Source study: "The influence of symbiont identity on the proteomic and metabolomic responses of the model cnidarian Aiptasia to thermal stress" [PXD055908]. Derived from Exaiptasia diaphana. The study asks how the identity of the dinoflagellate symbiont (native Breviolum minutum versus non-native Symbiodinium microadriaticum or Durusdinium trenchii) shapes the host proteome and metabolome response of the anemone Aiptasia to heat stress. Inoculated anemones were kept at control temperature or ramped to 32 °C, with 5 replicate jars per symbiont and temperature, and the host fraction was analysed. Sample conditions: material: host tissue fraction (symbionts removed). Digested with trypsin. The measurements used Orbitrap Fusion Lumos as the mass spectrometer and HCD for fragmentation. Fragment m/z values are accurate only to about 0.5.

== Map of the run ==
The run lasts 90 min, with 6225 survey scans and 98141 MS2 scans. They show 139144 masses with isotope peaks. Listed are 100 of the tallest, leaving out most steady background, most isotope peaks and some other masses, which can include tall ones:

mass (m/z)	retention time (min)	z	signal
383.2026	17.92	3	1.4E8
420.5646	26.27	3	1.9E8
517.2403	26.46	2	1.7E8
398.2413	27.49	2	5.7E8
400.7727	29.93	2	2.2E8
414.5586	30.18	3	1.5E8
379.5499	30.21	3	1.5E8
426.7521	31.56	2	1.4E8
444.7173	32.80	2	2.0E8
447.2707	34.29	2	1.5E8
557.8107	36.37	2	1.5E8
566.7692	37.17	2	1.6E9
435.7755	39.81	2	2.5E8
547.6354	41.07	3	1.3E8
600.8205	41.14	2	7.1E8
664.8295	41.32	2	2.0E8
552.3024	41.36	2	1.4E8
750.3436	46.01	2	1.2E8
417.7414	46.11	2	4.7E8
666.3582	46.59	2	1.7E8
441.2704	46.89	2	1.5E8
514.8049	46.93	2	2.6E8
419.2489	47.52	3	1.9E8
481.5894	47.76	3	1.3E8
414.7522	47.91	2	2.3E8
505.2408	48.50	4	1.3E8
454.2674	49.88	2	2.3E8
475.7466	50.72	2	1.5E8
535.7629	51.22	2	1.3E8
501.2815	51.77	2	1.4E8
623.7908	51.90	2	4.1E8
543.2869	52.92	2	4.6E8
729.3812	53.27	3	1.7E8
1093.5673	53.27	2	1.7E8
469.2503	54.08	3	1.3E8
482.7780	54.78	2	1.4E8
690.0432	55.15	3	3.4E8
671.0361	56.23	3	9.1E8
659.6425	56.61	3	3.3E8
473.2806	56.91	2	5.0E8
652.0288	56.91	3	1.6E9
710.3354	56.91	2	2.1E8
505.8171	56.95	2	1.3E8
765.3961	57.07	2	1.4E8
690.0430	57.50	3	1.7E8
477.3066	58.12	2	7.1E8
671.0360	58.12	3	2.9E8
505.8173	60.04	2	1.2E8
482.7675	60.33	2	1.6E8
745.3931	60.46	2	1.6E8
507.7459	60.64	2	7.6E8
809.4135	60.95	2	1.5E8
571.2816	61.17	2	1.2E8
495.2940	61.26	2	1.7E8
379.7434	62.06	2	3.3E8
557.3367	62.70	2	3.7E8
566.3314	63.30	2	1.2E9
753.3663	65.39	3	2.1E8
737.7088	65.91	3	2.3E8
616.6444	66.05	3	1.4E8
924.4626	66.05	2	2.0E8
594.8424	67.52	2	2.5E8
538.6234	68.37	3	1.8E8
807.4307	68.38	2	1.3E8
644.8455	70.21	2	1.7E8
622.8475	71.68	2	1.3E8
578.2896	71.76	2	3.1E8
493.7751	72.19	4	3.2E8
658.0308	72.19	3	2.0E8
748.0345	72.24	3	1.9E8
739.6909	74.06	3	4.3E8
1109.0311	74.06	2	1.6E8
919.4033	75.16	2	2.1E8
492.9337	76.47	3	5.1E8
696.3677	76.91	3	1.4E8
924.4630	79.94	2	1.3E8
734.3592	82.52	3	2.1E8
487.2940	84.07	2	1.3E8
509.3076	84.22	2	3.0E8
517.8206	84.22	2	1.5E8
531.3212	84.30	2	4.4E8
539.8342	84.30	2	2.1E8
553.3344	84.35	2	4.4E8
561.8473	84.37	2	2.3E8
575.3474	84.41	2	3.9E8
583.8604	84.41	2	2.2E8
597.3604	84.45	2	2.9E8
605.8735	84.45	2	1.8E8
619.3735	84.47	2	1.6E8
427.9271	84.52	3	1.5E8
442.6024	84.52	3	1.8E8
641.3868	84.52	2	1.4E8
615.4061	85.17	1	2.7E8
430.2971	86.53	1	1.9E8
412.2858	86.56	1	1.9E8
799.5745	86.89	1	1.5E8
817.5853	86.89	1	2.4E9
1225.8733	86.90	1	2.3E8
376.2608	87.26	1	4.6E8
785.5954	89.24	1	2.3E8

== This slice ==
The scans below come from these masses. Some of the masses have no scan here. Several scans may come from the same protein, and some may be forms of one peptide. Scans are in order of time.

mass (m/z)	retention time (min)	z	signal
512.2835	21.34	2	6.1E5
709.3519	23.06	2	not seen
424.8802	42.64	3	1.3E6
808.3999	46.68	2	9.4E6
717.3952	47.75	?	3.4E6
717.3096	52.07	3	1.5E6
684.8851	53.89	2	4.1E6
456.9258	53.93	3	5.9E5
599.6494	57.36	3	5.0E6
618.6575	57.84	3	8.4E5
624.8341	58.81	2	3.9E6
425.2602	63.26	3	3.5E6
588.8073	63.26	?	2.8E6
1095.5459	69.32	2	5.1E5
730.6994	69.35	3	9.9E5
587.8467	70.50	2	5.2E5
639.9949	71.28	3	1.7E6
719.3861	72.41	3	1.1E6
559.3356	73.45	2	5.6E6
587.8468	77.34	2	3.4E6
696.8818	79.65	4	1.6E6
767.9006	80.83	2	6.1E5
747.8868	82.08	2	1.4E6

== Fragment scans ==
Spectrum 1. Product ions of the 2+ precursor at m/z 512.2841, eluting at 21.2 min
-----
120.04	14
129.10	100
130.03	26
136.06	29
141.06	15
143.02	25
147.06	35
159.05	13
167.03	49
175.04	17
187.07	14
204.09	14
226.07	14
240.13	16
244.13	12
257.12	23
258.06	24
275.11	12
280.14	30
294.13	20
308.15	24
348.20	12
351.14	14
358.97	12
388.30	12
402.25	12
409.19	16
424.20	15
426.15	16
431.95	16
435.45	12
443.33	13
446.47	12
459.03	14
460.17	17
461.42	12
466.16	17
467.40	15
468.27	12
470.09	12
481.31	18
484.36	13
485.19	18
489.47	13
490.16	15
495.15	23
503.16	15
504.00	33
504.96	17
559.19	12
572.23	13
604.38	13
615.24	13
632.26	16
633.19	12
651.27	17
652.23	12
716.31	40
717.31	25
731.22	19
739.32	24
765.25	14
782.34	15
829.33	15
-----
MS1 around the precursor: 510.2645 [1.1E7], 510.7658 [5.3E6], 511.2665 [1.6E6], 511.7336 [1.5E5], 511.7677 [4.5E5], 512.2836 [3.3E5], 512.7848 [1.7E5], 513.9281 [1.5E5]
Potential peptides:
1. H(cam)LTGPSVQK: 0.60
2. (cam)-HLTGPSVQK: 0.30
The peaks do not settle the modification site.
Identified fragments (top candidate):
m/z 129.10: y1-H2O
m/z 147.06: y1
m/z 167.03: a1
m/z 257.12: y2-H2O
m/z 258.06: y2-NH3
m/z 275.11: y2
m/z 280.14: a2
m/z 308.15: b2
m/z 409.19: b3
m/z 466.16: b4
m/z 503.16: prec-H2O++
m/z 615.24: y6
m/z 632.26: b6-H2O
m/z 716.31: y7

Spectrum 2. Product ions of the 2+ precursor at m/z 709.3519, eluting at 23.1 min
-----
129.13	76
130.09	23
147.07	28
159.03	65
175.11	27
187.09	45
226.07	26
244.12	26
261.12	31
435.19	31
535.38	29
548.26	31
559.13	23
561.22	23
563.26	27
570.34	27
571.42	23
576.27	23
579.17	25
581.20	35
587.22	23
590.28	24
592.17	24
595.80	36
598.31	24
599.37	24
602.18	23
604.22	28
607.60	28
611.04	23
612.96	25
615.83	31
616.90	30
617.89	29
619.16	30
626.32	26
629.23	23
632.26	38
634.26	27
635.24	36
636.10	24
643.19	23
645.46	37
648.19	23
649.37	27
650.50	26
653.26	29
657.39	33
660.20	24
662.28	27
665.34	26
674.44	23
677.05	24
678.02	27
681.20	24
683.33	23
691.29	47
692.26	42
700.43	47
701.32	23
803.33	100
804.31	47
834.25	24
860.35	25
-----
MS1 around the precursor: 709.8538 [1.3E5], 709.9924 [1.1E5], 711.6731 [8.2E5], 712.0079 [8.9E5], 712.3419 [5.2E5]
Potential peptides:
1. SVEGNQPASISNSK: 0.98
Identified fragments:
m/z 129.13: y1-H2O
m/z 147.07: y1
m/z 159.03: a2
m/z 187.09: b2
m/z 435.19: y4
m/z 548.26: y5
m/z 587.22: a6
m/z 598.31: b6-NH3
m/z 635.24: y6
m/z 700.43: prec-H2O++
m/z 803.33: y8
m/z 804.31: y8 isotope

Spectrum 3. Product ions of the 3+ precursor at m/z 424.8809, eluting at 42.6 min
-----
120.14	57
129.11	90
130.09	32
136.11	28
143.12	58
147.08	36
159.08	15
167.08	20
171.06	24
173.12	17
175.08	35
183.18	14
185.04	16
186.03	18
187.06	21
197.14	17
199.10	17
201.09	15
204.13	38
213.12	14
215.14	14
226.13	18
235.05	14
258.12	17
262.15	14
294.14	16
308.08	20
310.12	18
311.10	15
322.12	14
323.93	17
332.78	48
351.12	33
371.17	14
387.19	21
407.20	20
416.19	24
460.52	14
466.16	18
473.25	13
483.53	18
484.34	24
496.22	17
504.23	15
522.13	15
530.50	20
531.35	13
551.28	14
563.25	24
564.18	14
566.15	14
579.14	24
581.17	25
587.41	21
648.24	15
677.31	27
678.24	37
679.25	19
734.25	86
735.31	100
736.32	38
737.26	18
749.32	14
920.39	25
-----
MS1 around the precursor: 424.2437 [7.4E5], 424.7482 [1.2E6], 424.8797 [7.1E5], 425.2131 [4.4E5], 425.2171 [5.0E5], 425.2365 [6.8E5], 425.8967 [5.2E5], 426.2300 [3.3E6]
Potential peptides:
1. VLH(cam)DGLDDFGK: 0.65
2. (cam)-VLHDGLDDFGK: 0.15
3. VLHD(cam)GLDDFGK: 0.05
The peaks do not settle the modification site.
Identified fragments (top candidate):
m/z 120.14: immonium F
m/z 129.11: y1-H2O
m/z 147.08: y1
m/z 185.04: a2
m/z 186.03: y2-H2O
m/z 187.06: y2-NH3
m/z 204.13: y2
m/z 213.12: b2
m/z 351.12: y3
m/z 407.20: b3
m/z 466.16: y4
m/z 504.23: b4-H2O
m/z 579.14: b5
m/z 581.17: y5
m/z 587.41: y10++

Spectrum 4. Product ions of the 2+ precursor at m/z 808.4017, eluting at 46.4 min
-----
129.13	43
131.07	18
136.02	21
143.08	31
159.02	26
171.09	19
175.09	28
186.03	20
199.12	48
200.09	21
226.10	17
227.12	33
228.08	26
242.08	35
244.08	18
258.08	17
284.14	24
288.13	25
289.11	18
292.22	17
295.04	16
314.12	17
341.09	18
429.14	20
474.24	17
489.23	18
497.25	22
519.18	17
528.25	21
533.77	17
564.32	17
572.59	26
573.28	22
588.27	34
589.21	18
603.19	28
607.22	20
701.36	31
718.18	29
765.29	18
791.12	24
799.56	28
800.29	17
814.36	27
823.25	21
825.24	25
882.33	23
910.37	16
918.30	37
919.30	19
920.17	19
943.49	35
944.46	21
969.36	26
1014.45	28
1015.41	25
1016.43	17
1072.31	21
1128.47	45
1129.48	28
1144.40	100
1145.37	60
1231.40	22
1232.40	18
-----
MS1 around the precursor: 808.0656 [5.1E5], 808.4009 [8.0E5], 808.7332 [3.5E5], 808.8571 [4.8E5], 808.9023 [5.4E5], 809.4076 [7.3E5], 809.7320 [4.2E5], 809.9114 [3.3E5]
Potential peptides:
1. ILGTSPESIDNAENR: 0.99
Identified fragments:
m/z 175.09: y1
m/z 199.12: a2
m/z 227.12: b2
m/z 284.14: b3
m/z 289.11: y2
m/z 489.23: y4
m/z 603.19: y5
m/z 718.18: y6
m/z 799.56: prec-H2O++
m/z 918.30: y8
m/z 919.30: y8 isotope
m/z 1144.40: y10
m/z 1145.37: y10 isotope
m/z 1231.40: y11
m/z 1232.40: y11 isotope

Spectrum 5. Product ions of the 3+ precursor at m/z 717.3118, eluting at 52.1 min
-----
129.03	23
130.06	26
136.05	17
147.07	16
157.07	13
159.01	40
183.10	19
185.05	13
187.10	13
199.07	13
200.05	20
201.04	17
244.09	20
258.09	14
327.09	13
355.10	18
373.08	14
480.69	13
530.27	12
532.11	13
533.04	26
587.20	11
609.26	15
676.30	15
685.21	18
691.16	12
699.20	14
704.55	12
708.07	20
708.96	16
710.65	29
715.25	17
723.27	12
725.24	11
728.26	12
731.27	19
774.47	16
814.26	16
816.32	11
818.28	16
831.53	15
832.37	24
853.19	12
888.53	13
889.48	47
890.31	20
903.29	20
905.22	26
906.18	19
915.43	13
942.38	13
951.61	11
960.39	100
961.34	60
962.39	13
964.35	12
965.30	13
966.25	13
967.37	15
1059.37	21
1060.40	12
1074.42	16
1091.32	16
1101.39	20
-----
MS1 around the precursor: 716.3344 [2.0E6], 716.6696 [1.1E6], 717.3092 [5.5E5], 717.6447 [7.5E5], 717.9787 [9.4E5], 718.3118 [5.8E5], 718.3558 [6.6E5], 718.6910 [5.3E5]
Potential peptides:
1. VGSEPC(cam)C(cam)DWVGGDGSGHFVK: 0.99
Identified fragments:
m/z 129.03: a2 or y1-H2O
m/z 147.07: y1
m/z 157.07: b2
m/z 159.01: immonium W
m/z 244.09: b3
m/z 355.10: b4-H2O
m/z 373.08: b4
m/z 480.69: y10++
m/z 530.27: y4
m/z 587.20: y5
m/z 731.27: y7
m/z 889.48: y16++
m/z 903.29: y9
m/z 905.22: b8
m/z 906.18: b8 isotope
m/z 960.39: y10
m/z 961.34: y10 isotope
m/z 1059.37: y11
m/z 1060.40: y11 isotope
m/z 1091.32: b9

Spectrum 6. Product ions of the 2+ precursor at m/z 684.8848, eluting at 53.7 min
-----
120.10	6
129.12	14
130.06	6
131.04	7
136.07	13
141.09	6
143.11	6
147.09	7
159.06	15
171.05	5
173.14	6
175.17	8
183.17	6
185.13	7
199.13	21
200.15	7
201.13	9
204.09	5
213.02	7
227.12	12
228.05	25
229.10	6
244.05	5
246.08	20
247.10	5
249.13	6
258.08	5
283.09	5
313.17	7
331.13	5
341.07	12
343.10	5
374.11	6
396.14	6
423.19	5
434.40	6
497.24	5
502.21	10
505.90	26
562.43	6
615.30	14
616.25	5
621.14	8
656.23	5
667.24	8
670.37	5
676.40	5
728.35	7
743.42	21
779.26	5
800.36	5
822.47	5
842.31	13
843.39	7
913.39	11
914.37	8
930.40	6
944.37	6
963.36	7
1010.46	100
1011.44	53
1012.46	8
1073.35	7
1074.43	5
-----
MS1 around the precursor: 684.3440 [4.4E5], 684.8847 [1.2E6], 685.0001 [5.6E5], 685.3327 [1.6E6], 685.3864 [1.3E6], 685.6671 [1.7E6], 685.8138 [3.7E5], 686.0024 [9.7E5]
Potential peptides:
1. SASLPANLIQAQR: 0.99
Identified fragments:
m/z 131.04: a2
m/z 141.09: b2-H2O
m/z 159.06: b2
m/z 175.17: y1
m/z 228.05: b3-H2O
m/z 246.08: b3
m/z 331.13: a4
m/z 341.07: b4-H2O
m/z 374.11: y3
m/z 502.21: y4
m/z 505.90: y9++
m/z 615.30: y5
m/z 616.25: y5 isotope
m/z 728.35: y6
m/z 842.31: y7
m/z 843.39: y7 isotope
m/z 913.39: y8
m/z 1010.46: y9
m/z 1011.44: y9 isotope

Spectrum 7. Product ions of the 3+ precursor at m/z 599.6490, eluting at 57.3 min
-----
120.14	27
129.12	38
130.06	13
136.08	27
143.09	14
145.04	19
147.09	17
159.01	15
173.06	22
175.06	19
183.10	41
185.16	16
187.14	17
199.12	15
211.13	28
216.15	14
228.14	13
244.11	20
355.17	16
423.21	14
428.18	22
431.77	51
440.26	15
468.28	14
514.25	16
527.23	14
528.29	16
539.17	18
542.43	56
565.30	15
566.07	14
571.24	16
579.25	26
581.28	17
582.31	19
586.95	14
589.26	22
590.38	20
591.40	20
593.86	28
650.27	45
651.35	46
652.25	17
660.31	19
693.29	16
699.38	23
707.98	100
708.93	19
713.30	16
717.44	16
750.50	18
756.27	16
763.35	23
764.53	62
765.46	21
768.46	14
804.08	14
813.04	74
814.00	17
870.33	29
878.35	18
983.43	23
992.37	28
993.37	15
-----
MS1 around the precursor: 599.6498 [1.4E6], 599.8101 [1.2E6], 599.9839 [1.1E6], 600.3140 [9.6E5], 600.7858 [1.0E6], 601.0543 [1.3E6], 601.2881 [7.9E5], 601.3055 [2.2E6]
Potential peptides:
1. ATPLIDGHNDIAYQIR: 0.99
Identified fragments:
m/z 136.08: immonium Y
m/z 145.04: a2
m/z 173.06: b2
m/z 175.06: y1
m/z 355.17: a4
m/z 468.28: a5
m/z 542.43: y14+++
m/z 565.30: y9++ or b11-H2O++
m/z 579.25: y4
m/z 650.27: y5
m/z 651.35: y11++
m/z 707.98: y12++
m/z 763.35: y6
m/z 764.53: y13++
m/z 813.04: y14++
m/z 878.35: y7
m/z 992.37: y8
m/z 993.37: y8 isotope

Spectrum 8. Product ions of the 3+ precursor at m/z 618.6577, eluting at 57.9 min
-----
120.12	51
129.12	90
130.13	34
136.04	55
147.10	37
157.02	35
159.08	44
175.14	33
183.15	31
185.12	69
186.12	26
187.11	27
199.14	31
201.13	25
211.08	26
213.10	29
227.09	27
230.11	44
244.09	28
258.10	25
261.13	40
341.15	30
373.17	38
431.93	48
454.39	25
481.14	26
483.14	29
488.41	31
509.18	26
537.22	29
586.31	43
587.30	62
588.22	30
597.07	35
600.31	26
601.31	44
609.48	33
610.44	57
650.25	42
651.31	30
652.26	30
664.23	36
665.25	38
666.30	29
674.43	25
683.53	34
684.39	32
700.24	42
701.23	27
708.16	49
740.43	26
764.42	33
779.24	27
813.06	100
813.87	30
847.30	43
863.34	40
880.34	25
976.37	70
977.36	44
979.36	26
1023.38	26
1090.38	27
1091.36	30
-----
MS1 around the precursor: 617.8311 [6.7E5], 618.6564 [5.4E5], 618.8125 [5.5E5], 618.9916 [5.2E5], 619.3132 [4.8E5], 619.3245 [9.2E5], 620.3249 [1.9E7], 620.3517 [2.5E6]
Compared with scan 7, the neutral mass is about 57.03 Da heavier. The peaks in common include scan 7's y1, y5, y12++, y13++ and y14++. Moved by the same mass: that scan's b2 to 230.11.
Potential peptides:
1. (cam)-ATPLIDGHNDIAYQIR: 0.90
Identified fragments:
m/z 129.12: b1
m/z 136.04: immonium Y
m/z 157.02: y1-H2O
m/z 175.14: y1
m/z 230.11: b2
m/z 431.93: b8++
m/z 537.22: b10-H2O++
m/z 650.25: y5
m/z 708.16: y12++
m/z 764.42: y13++
m/z 813.06: y14++
m/z 863.34: y15++
m/z 976.37: b9
m/z 977.36: b9 isotope
m/z 1091.36: b10

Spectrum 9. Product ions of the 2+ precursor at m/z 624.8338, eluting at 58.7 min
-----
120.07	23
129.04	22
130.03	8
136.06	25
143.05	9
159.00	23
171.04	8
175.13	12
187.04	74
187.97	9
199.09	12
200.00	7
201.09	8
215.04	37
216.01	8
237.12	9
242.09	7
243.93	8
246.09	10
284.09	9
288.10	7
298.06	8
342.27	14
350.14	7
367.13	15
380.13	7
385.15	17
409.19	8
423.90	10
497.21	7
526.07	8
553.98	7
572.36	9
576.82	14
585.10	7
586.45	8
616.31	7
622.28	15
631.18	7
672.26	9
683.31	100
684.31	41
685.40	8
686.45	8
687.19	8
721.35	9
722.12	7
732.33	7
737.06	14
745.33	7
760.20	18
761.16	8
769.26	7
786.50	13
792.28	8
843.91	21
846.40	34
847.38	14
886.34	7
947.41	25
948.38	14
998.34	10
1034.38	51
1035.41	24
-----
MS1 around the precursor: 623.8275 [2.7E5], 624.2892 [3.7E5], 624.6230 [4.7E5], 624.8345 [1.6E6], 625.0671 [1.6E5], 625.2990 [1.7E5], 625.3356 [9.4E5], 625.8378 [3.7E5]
Potential peptides:
1. DVSTYPNLIAR: 0.95
Identified fragments:
m/z 136.06: immonium Y
m/z 175.13: y1
m/z 187.04: a2
m/z 215.04: b2
m/z 246.09: y2
m/z 284.09: b3-H2O
m/z 342.27: y6++
m/z 385.15: b4-H2O
m/z 423.90: y7++
m/z 683.31: y6
m/z 684.31: y6 isotope
m/z 760.20: b7-NH3
m/z 761.16: b7-NH3 isotope
m/z 846.40: y7
m/z 847.38: y7 isotope
m/z 947.41: y8
m/z 948.38: y8 isotope
m/z 1034.38: y9
m/z 1035.41: y9 isotope

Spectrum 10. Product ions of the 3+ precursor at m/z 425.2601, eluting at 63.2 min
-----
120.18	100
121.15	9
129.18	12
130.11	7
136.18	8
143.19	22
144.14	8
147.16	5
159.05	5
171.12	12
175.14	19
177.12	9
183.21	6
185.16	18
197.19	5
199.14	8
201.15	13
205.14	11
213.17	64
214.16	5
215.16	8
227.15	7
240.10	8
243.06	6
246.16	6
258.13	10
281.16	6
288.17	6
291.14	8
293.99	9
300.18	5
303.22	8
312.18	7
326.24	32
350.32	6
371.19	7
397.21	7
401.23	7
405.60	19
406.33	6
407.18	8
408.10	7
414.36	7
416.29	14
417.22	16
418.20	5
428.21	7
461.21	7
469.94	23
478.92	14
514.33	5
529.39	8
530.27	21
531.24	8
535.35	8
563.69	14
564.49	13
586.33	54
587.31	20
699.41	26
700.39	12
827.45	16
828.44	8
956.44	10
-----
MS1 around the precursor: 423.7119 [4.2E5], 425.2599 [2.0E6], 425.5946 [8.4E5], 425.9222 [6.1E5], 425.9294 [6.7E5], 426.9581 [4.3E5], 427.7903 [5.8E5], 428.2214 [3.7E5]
Potential peptides:
1. FGLEQIGLIKR: 0.99
Identified fragments:
m/z 120.18: immonium F
m/z 175.14: y1
m/z 177.12: a2
m/z 205.14: b2
m/z 288.17: b5++
m/z 293.99: y5++
m/z 300.18: b3-H2O
m/z 303.22: y2
m/z 350.32: y6++
m/z 414.36: y7++
m/z 416.29: y3
m/z 469.94: y8-H2O++
m/z 478.92: y8++
m/z 529.39: y4
m/z 535.35: y9++
m/z 563.69: y10++
m/z 586.33: y5
m/z 587.31: y5 isotope
m/z 699.41: y6
m/z 700.39: y6 isotope
m/z 827.45: y7
m/z 828.44: y7 isotope
m/z 956.44: y8

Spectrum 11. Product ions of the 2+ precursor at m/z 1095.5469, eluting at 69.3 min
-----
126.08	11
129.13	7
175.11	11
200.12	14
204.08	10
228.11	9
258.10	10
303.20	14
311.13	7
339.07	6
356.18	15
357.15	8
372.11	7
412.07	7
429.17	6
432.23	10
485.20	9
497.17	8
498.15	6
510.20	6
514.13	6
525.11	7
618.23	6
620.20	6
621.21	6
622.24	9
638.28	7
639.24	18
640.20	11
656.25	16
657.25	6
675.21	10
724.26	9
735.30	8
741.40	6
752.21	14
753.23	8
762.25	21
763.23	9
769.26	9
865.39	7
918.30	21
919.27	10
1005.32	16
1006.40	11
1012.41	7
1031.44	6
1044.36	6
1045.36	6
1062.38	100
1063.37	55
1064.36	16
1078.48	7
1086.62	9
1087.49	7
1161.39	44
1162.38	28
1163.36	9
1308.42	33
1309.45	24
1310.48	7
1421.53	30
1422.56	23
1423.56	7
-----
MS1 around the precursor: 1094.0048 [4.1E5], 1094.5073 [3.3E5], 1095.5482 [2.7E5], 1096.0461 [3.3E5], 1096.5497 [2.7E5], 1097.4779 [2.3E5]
Potential peptides:
1. NLQENGILFVGSGVSGGEEGAR: 0.99
Identified fragments:
m/z 175.11: y1
m/z 200.12: a2
m/z 228.11: b2
m/z 303.20: y3
m/z 339.07: b3-NH3
m/z 356.18: b3
m/z 432.23: y4
m/z 485.20: b4
m/z 618.23: y6
m/z 638.28: b6-H2O
m/z 639.24: b6-NH3
m/z 656.25: b6
m/z 675.21: y7
m/z 741.40: a7
m/z 752.21: b7-NH3
m/z 753.23: b7-NH3 isotope
m/z 762.25: y8
m/z 763.23: y8 isotope
m/z 769.26: b7
m/z 865.39: b8-NH3
m/z 918.30: y10
m/z 919.27: y10 isotope
m/z 1005.32: y11
m/z 1006.40: y11 isotope
m/z 1012.41: b9-NH3
m/z 1044.36: y12-H2O
m/z 1062.38: y12
m/z 1063.37: y12 isotope
m/z 1086.62: prec-H2O++
m/z 1161.39: y13
m/z 1162.38: y13 isotope
m/z 1308.42: y14
m/z 1309.45: y14 isotope
m/z 1421.53: y15
m/z 1422.56: y15 isotope

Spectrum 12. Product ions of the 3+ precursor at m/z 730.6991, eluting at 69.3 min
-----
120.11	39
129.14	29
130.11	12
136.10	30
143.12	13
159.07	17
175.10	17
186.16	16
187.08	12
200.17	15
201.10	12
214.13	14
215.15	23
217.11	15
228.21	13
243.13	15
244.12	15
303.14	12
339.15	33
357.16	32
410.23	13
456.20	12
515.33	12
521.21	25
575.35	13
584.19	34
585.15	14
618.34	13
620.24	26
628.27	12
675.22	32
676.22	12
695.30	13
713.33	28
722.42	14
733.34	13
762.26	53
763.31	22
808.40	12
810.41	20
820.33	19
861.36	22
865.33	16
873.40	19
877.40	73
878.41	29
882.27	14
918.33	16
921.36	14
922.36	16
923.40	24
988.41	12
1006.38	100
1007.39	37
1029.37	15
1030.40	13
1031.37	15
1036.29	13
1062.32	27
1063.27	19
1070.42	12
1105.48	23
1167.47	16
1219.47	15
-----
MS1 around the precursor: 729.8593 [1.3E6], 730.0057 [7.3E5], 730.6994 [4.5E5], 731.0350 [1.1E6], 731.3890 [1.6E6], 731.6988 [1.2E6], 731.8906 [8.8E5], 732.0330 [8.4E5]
Same neutral mass as scan 11, in a different charge state and at about the same time. Shared peaks include that scan's y1, y3, y6, y7, y8, y10 and y12.
Potential peptides:
1. NLQENGILFVGSGVSGGEEGAR: 0.99
Identified fragments:
m/z 120.11: immonium F
m/z 175.10: y1
m/z 200.17: a2
m/z 228.21: b2 or y2-H2O
m/z 303.14: y3
m/z 339.15: b3-NH3
m/z 584.19: b11-H2O++
m/z 618.34: y6
m/z 675.22: y7
m/z 676.22: y7 isotope
m/z 762.26: y8
m/z 763.31: y8 isotope
m/z 861.36: y9
m/z 865.33: b8-NH3
m/z 882.27: b8
m/z 918.33: y10
m/z 1029.37: b9
m/z 1062.32: y12
m/z 1063.27: y12 isotope

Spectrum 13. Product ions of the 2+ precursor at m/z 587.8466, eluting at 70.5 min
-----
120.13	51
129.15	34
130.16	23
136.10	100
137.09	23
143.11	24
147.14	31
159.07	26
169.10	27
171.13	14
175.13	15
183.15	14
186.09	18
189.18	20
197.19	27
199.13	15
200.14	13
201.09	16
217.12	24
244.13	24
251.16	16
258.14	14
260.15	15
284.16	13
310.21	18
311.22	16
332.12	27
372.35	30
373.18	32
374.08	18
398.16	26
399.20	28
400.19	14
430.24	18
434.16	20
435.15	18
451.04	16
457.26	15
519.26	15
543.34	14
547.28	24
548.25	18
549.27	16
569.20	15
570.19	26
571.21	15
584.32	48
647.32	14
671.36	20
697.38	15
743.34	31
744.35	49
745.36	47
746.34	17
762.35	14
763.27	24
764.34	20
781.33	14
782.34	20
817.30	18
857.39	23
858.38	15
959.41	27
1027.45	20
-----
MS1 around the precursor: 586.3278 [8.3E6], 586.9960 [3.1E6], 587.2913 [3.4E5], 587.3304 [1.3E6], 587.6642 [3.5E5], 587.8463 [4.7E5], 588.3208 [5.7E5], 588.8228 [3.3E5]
Potential peptides:
1. FGLE(cam)QIGLIK: 0.30
2. (cam)-FGLEQIGLIK: 0.10
The peaks do not settle the modification site.
Identified fragments (top candidate):
m/z 129.15: y1-H2O
m/z 147.14: y1
m/z 260.15: y2
m/z 373.18: y3
m/z 430.24: y4
m/z 543.34: y5
m/z 671.36: y6
m/z 857.39: y7
m/z 858.38: y7 isotope
m/z 1027.45: y9

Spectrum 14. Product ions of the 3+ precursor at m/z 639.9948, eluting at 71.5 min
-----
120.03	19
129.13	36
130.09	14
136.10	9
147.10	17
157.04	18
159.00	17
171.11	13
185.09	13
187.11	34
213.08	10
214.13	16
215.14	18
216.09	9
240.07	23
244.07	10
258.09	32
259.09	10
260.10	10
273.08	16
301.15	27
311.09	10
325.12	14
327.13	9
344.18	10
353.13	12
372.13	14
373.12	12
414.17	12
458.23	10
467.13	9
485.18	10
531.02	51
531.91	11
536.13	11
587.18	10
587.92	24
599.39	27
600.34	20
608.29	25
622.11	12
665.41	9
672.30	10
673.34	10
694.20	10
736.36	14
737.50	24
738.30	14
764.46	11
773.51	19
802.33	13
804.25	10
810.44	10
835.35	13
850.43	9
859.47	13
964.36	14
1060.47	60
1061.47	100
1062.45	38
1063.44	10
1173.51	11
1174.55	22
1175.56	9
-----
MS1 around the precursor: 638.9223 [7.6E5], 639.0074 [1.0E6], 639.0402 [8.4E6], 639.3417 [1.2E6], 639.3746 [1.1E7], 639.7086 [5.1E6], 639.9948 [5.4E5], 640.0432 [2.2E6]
Potential peptides:
1. (cam)-EEGMM(ox)LGKIILDGVDPK: 0.45
2. (cam)-EEGM(ox)MLGKIILDGVDPK: 0.45
The peaks do not settle the modification site.
Identified fragments (top candidate):
m/z 129.13: y1-H2O
m/z 147.10: y1
m/z 187.11: b1
m/z 244.07: y2
m/z 258.09: y5++
m/z 458.23: y4
m/z 485.18: y9++
m/z 764.46: b6 or y14-H2O++
m/z 773.51: y14++
m/z 802.33: y15++

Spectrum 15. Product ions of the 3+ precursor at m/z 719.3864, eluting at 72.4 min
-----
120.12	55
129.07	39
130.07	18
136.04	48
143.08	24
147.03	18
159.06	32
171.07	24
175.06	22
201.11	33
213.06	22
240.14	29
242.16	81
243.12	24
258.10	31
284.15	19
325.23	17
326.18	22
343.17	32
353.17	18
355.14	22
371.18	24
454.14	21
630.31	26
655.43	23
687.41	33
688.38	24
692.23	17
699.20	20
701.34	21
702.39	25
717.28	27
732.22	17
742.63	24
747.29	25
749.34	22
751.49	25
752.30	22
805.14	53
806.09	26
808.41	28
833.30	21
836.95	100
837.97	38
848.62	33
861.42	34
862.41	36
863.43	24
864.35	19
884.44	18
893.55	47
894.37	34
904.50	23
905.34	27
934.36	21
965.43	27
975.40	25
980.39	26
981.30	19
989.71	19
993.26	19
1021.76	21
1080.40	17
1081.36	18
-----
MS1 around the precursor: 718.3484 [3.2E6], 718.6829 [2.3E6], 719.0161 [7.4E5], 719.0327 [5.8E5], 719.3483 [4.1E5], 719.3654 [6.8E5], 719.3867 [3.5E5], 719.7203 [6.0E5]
Potential peptides:
1. IGSLIGLEGGHM(ox)IDSSLATLR: 0.99
Identified fragments:
m/z 143.08: a2
m/z 171.07: b2
m/z 175.06: y1
m/z 240.14: b3-H2O
m/z 258.10: b3
m/z 353.17: b4-H2O
m/z 371.18: b4
m/z 630.31: y11++
m/z 687.41: y13++
m/z 747.29: y7
m/z 749.34: b15++
m/z 808.41: y15++
m/z 836.95: y16++
m/z 862.41: y8
m/z 863.43: y8 isotope
m/z 884.44: b18++ or y17-H2O++
m/z 893.55: y17++
m/z 975.40: y9

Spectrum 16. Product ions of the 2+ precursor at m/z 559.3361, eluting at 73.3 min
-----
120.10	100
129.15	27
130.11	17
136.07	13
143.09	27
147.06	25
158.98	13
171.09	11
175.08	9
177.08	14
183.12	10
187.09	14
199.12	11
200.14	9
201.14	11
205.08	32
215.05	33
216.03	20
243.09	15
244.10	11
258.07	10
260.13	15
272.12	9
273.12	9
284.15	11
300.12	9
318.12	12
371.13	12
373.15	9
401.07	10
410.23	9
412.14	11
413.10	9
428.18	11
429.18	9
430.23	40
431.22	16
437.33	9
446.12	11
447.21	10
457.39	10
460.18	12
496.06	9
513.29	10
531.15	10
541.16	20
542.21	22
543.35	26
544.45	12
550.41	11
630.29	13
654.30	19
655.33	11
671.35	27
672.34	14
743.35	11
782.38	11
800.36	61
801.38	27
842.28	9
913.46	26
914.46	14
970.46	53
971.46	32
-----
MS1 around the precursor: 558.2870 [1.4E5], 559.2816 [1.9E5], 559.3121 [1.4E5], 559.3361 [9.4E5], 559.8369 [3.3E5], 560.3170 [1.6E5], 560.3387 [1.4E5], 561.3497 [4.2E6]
Against scan 10, the neutral mass is about 156.10 Da lighter. Recurring here: that scan's b2. Moved by the same mass: scan 10's y2 to 147.06 (y1 here), y3 to 260.13 (y2 here), y4 to 373.15 (y3 here), y5 to 430.23 (y4 here), y6 to 543.35 (y5 here).
Potential peptides:
1. FGLEQIGLIK: 0.99
Identified fragments:
m/z 147.06: y1
m/z 177.08: a2
m/z 187.09: b2-H2O
m/z 205.08: b2
m/z 243.09: y2-NH3
m/z 260.13: y2
m/z 272.12: y5++
m/z 300.12: b3-H2O
m/z 318.12: b3
m/z 373.15: y3
m/z 430.23: y4
m/z 431.22: y4 isotope
m/z 457.39: y8++
m/z 543.35: y5
m/z 544.45: y5 isotope
m/z 550.41: prec-H2O++
m/z 654.30: y6-NH3
m/z 671.35: y6
m/z 672.34: y6 isotope
m/z 782.38: y7-H2O
m/z 800.36: y7
m/z 801.38: y7 isotope
m/z 913.46: y8
m/z 914.46: y8 isotope
m/z 970.46: y9

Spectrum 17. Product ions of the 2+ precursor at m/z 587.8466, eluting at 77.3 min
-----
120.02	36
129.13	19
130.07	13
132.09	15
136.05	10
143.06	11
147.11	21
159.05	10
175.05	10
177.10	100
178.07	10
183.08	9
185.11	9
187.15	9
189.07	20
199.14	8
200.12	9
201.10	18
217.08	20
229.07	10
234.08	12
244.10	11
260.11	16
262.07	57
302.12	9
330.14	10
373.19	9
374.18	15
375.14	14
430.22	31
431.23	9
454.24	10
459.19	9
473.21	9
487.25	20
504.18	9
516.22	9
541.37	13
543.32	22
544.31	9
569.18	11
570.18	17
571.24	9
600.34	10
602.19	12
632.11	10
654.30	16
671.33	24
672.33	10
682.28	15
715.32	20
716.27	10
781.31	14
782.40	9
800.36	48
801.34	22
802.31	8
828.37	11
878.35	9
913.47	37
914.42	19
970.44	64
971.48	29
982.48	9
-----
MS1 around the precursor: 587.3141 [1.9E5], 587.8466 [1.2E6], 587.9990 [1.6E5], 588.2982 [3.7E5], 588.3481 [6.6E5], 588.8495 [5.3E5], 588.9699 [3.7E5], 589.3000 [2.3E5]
Relative to scan 16, this peptide measures about 57.02 Da heavier. Shared peaks include that scan's y2, y3, y4, y5, y6, y7, y8 and y9. Shifted by that mass: scan 16's b2 to 262.07, b3 to 375.14.
Potential peptides:
1. (cam)-FGLEQIGLIK: 0.85
Identified fragments:
m/z 120.02: immonium F
m/z 147.11: y1
m/z 177.10: a1
m/z 234.08: a2
m/z 244.10: b2-H2O
m/z 260.11: y2
m/z 262.07: b2
m/z 373.19: y3
m/z 375.14: b3
m/z 430.22: y4
m/z 431.23: y4 isotope
m/z 504.18: b4
m/z 543.32: y5
m/z 544.31: y5 isotope
m/z 654.30: y6-NH3
m/z 671.33: y6
m/z 672.33: y6 isotope
m/z 800.36: y7
m/z 801.34: y7 isotope
m/z 913.47: y8
m/z 914.42: y8 isotope
m/z 970.44: y9
m/z 971.48: y9 isotope

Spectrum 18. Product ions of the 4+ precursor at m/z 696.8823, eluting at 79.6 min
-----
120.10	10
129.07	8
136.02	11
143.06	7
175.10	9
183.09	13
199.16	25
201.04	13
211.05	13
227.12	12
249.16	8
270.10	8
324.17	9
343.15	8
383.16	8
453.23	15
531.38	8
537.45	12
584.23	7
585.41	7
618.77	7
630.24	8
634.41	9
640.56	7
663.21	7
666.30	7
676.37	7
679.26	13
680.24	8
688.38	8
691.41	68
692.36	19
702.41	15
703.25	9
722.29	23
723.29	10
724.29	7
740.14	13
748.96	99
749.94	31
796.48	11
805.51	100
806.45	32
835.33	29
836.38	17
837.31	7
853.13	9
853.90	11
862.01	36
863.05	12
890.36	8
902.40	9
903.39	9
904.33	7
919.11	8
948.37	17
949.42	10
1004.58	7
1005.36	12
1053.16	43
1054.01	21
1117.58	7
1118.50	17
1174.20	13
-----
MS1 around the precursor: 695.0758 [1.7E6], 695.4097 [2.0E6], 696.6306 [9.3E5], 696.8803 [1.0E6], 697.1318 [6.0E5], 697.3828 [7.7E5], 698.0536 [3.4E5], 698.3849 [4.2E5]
Potential peptides:
1. LLPLLEPGDIIIDGGNSEYKDSIRR selected as M+1: 0.99
Identified fragments:
m/z 136.02: immonium Y
m/z 175.10: y1
m/z 199.16: a2
m/z 227.12: b2
m/z 324.17: b3
m/z 537.45: y14+++
m/z 634.41: y10++
m/z 679.26: b6
m/z 691.41: y12++
m/z 702.41: y19+++ or b13++
m/z 748.96: y13++
m/z 796.48: y14-H2O++
m/z 805.51: y14++
m/z 862.01: y15++
m/z 948.37: b9
m/z 949.42: b9 isotope
m/z 1004.58: y18++
m/z 1005.36: b19++
m/z 1053.16: y19++
m/z 1117.58: y20++
m/z 1174.20: y21++

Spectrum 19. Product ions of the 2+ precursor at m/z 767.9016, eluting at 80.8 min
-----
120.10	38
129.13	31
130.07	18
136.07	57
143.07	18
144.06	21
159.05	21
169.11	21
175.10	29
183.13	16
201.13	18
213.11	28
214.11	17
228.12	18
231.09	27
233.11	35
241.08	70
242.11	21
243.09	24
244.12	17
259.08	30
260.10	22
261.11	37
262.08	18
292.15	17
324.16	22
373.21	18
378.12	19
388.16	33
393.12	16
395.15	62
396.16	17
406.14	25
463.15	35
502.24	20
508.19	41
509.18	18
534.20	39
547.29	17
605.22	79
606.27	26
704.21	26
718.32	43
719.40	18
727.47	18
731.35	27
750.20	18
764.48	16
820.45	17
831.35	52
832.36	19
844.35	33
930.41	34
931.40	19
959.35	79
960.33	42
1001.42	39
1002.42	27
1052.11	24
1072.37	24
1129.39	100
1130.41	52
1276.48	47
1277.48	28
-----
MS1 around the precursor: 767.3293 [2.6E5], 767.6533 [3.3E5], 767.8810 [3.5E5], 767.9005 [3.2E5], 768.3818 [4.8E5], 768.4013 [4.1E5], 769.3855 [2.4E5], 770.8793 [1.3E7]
Potential peptides:
1. (ac)-AEYQAVILAAGSGSR: 0.99
Identified fragments:
m/z 136.07: immonium Y
m/z 175.10: y1
m/z 243.09: b2
m/z 262.08: y2
m/z 378.12: a3
m/z 388.16: b3-H2O or y4-H2O
m/z 406.14: y4 or b3
m/z 463.15: y5
m/z 534.20: y6 or b4
m/z 605.22: y7 or b5
m/z 704.21: b6
m/z 718.32: y8
m/z 719.40: y8 isotope
m/z 831.35: y9
m/z 832.36: y9 isotope
m/z 930.41: y10
m/z 931.40: y10 isotope
m/z 1001.42: y11 or b9
m/z 1072.37: b10
m/z 1129.39: y12 or b11

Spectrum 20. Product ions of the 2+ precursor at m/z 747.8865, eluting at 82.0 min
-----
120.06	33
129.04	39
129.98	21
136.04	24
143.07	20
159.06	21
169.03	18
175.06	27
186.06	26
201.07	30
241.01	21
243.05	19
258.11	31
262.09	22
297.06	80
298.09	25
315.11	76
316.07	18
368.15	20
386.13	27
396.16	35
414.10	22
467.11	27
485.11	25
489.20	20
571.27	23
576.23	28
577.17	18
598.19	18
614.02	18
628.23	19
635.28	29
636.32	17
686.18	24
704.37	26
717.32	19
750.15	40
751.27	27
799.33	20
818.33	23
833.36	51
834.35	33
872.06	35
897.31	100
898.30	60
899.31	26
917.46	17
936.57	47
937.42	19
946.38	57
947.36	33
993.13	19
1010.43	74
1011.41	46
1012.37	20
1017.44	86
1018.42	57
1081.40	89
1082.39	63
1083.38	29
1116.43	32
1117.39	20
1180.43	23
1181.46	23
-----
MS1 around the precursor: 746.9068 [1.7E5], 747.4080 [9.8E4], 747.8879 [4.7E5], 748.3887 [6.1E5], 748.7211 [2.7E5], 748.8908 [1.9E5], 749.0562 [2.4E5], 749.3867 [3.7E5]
Potential peptides:
1. EGQVAIFDM(ox)LLSR: 0.99
Identified fragments:
m/z 120.06: immonium F
m/z 159.06: a2
m/z 169.03: b2-H2O
m/z 175.06: y1
m/z 262.09: y2
m/z 297.06: b3-H2O
m/z 315.11: b3
m/z 386.13: a4
m/z 396.16: b4-H2O
m/z 414.10: b4
m/z 467.11: b5-H2O
m/z 485.11: b5
m/z 598.19: b6
m/z 635.28: y5
m/z 750.15: y6
m/z 897.31: y7
m/z 898.30: y7 isotope
m/z 1010.43: y8
m/z 1011.41: y8 isotope
m/z 1081.40: y9
m/z 1082.39: y9 isotope
m/z 1180.43: y10

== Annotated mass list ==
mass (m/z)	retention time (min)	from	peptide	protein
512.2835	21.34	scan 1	H(cam)LTGPSVQK (site uncertain)	6-phosphogluconate dehydrogenase, decarboxylating (A0A913XDB8)
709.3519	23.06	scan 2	SVEGNQPASISNSK	Uncharacterized protein (A0A913XXM1)
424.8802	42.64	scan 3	VLH(cam)DGLDDFGK (site uncertain)	Dipeptidase (A0A913X2U5)
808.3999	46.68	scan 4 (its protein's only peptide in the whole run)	ILGTSPESIDNAENR	Aspartate carbamoyltransferase (A0A913WYG0) (rests on one peptide)
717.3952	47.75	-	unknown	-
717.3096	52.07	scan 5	VGSEPC(cam)C(cam)DWVGGDGSGHFVK	6-phosphogluconate dehydrogenase, decarboxylating (A0A913XDB8)
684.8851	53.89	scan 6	SASLPANLIQAQR	6-phosphogluconate dehydrogenase, decarboxylating (A0A913XDB8)
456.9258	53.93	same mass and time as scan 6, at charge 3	SASLPANLIQAQR	6-phosphogluconate dehydrogenase, decarboxylating (A0A913XDB8)
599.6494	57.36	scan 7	ATPLIDGHNDIAYQIR	Dipeptidase (A0A913X2U5)
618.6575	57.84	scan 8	(cam)-ATPLIDGHNDIAYQIR	Dipeptidase (A0A913X2U5)
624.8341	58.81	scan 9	DVSTYPNLIAR	Dipeptidase (A0A913X2U5)
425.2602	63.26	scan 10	FGLEQIGLIKR	Dipeptidase (A0A913X2U5)
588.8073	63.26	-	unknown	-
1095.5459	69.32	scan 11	NLQENGILFVGSGVSGGEEGAR	6-phosphogluconate dehydrogenase, decarboxylating (A0A913XDB8)
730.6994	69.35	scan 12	NLQENGILFVGSGVSGGEEGAR	6-phosphogluconate dehydrogenase, decarboxylating (A0A913XDB8)
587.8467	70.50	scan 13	FGLE(cam)QIGLIK (only a guess)	Dipeptidase (A0A913X2U5), if the peptide is right
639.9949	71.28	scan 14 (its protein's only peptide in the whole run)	(cam)-EEGMM(ox)LGKIILDGVDPK (site uncertain)	Aspartate carbamoyltransferase (A0A913WYG0) (rests on one peptide)
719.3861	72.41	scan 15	IGSLIGLEGGHM(ox)IDSSLATLR	Dipeptidase (A0A913X2U5)
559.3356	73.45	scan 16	FGLEQIGLIK	Dipeptidase (A0A913X2U5)
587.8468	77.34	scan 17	(cam)-FGLEQIGLIK	Dipeptidase (A0A913X2U5)
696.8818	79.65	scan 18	LLPLLEPGDIIIDGGNSEYKDSIRR selected as M+1	6-phosphogluconate dehydrogenase, decarboxylating (A0A913XDB8)
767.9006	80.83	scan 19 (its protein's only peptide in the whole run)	(ac)-AEYQAVILAAGSGSR	Translation initiation factor eIF2B subunit gamma (A0A913XTH2) (rests on one peptide)
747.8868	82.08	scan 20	EGQVAIFDM(ox)LLSR	Protein kinase domain-containing protein (A0A913WW94)

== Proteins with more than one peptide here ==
- Scans 1, 5, 6, 11, 12 and 18: 5 peptides of 6-phosphogluconate dehydrogenase, decarboxylating (A0A913XDB8). These scans cover residues 91-115, 118-139, 167-186, 305-313 and 437-449 of its 485 residues.
- Scans 3, 7, 8, 9, 10, 15, 16 and 17: 6 peptides of Dipeptidase (A0A913X2U5). These scans cover residues 41-56, 108-118, 145-165, 195-205 and 325-335 of its 417 residues. Scan 13 may belong here too.
- Scans 4 and 14: 2 peptides of Aspartate carbamoyltransferase (A0A913WYG0). These scans cover residues 152-168 and 934-948 of its 2102 residues.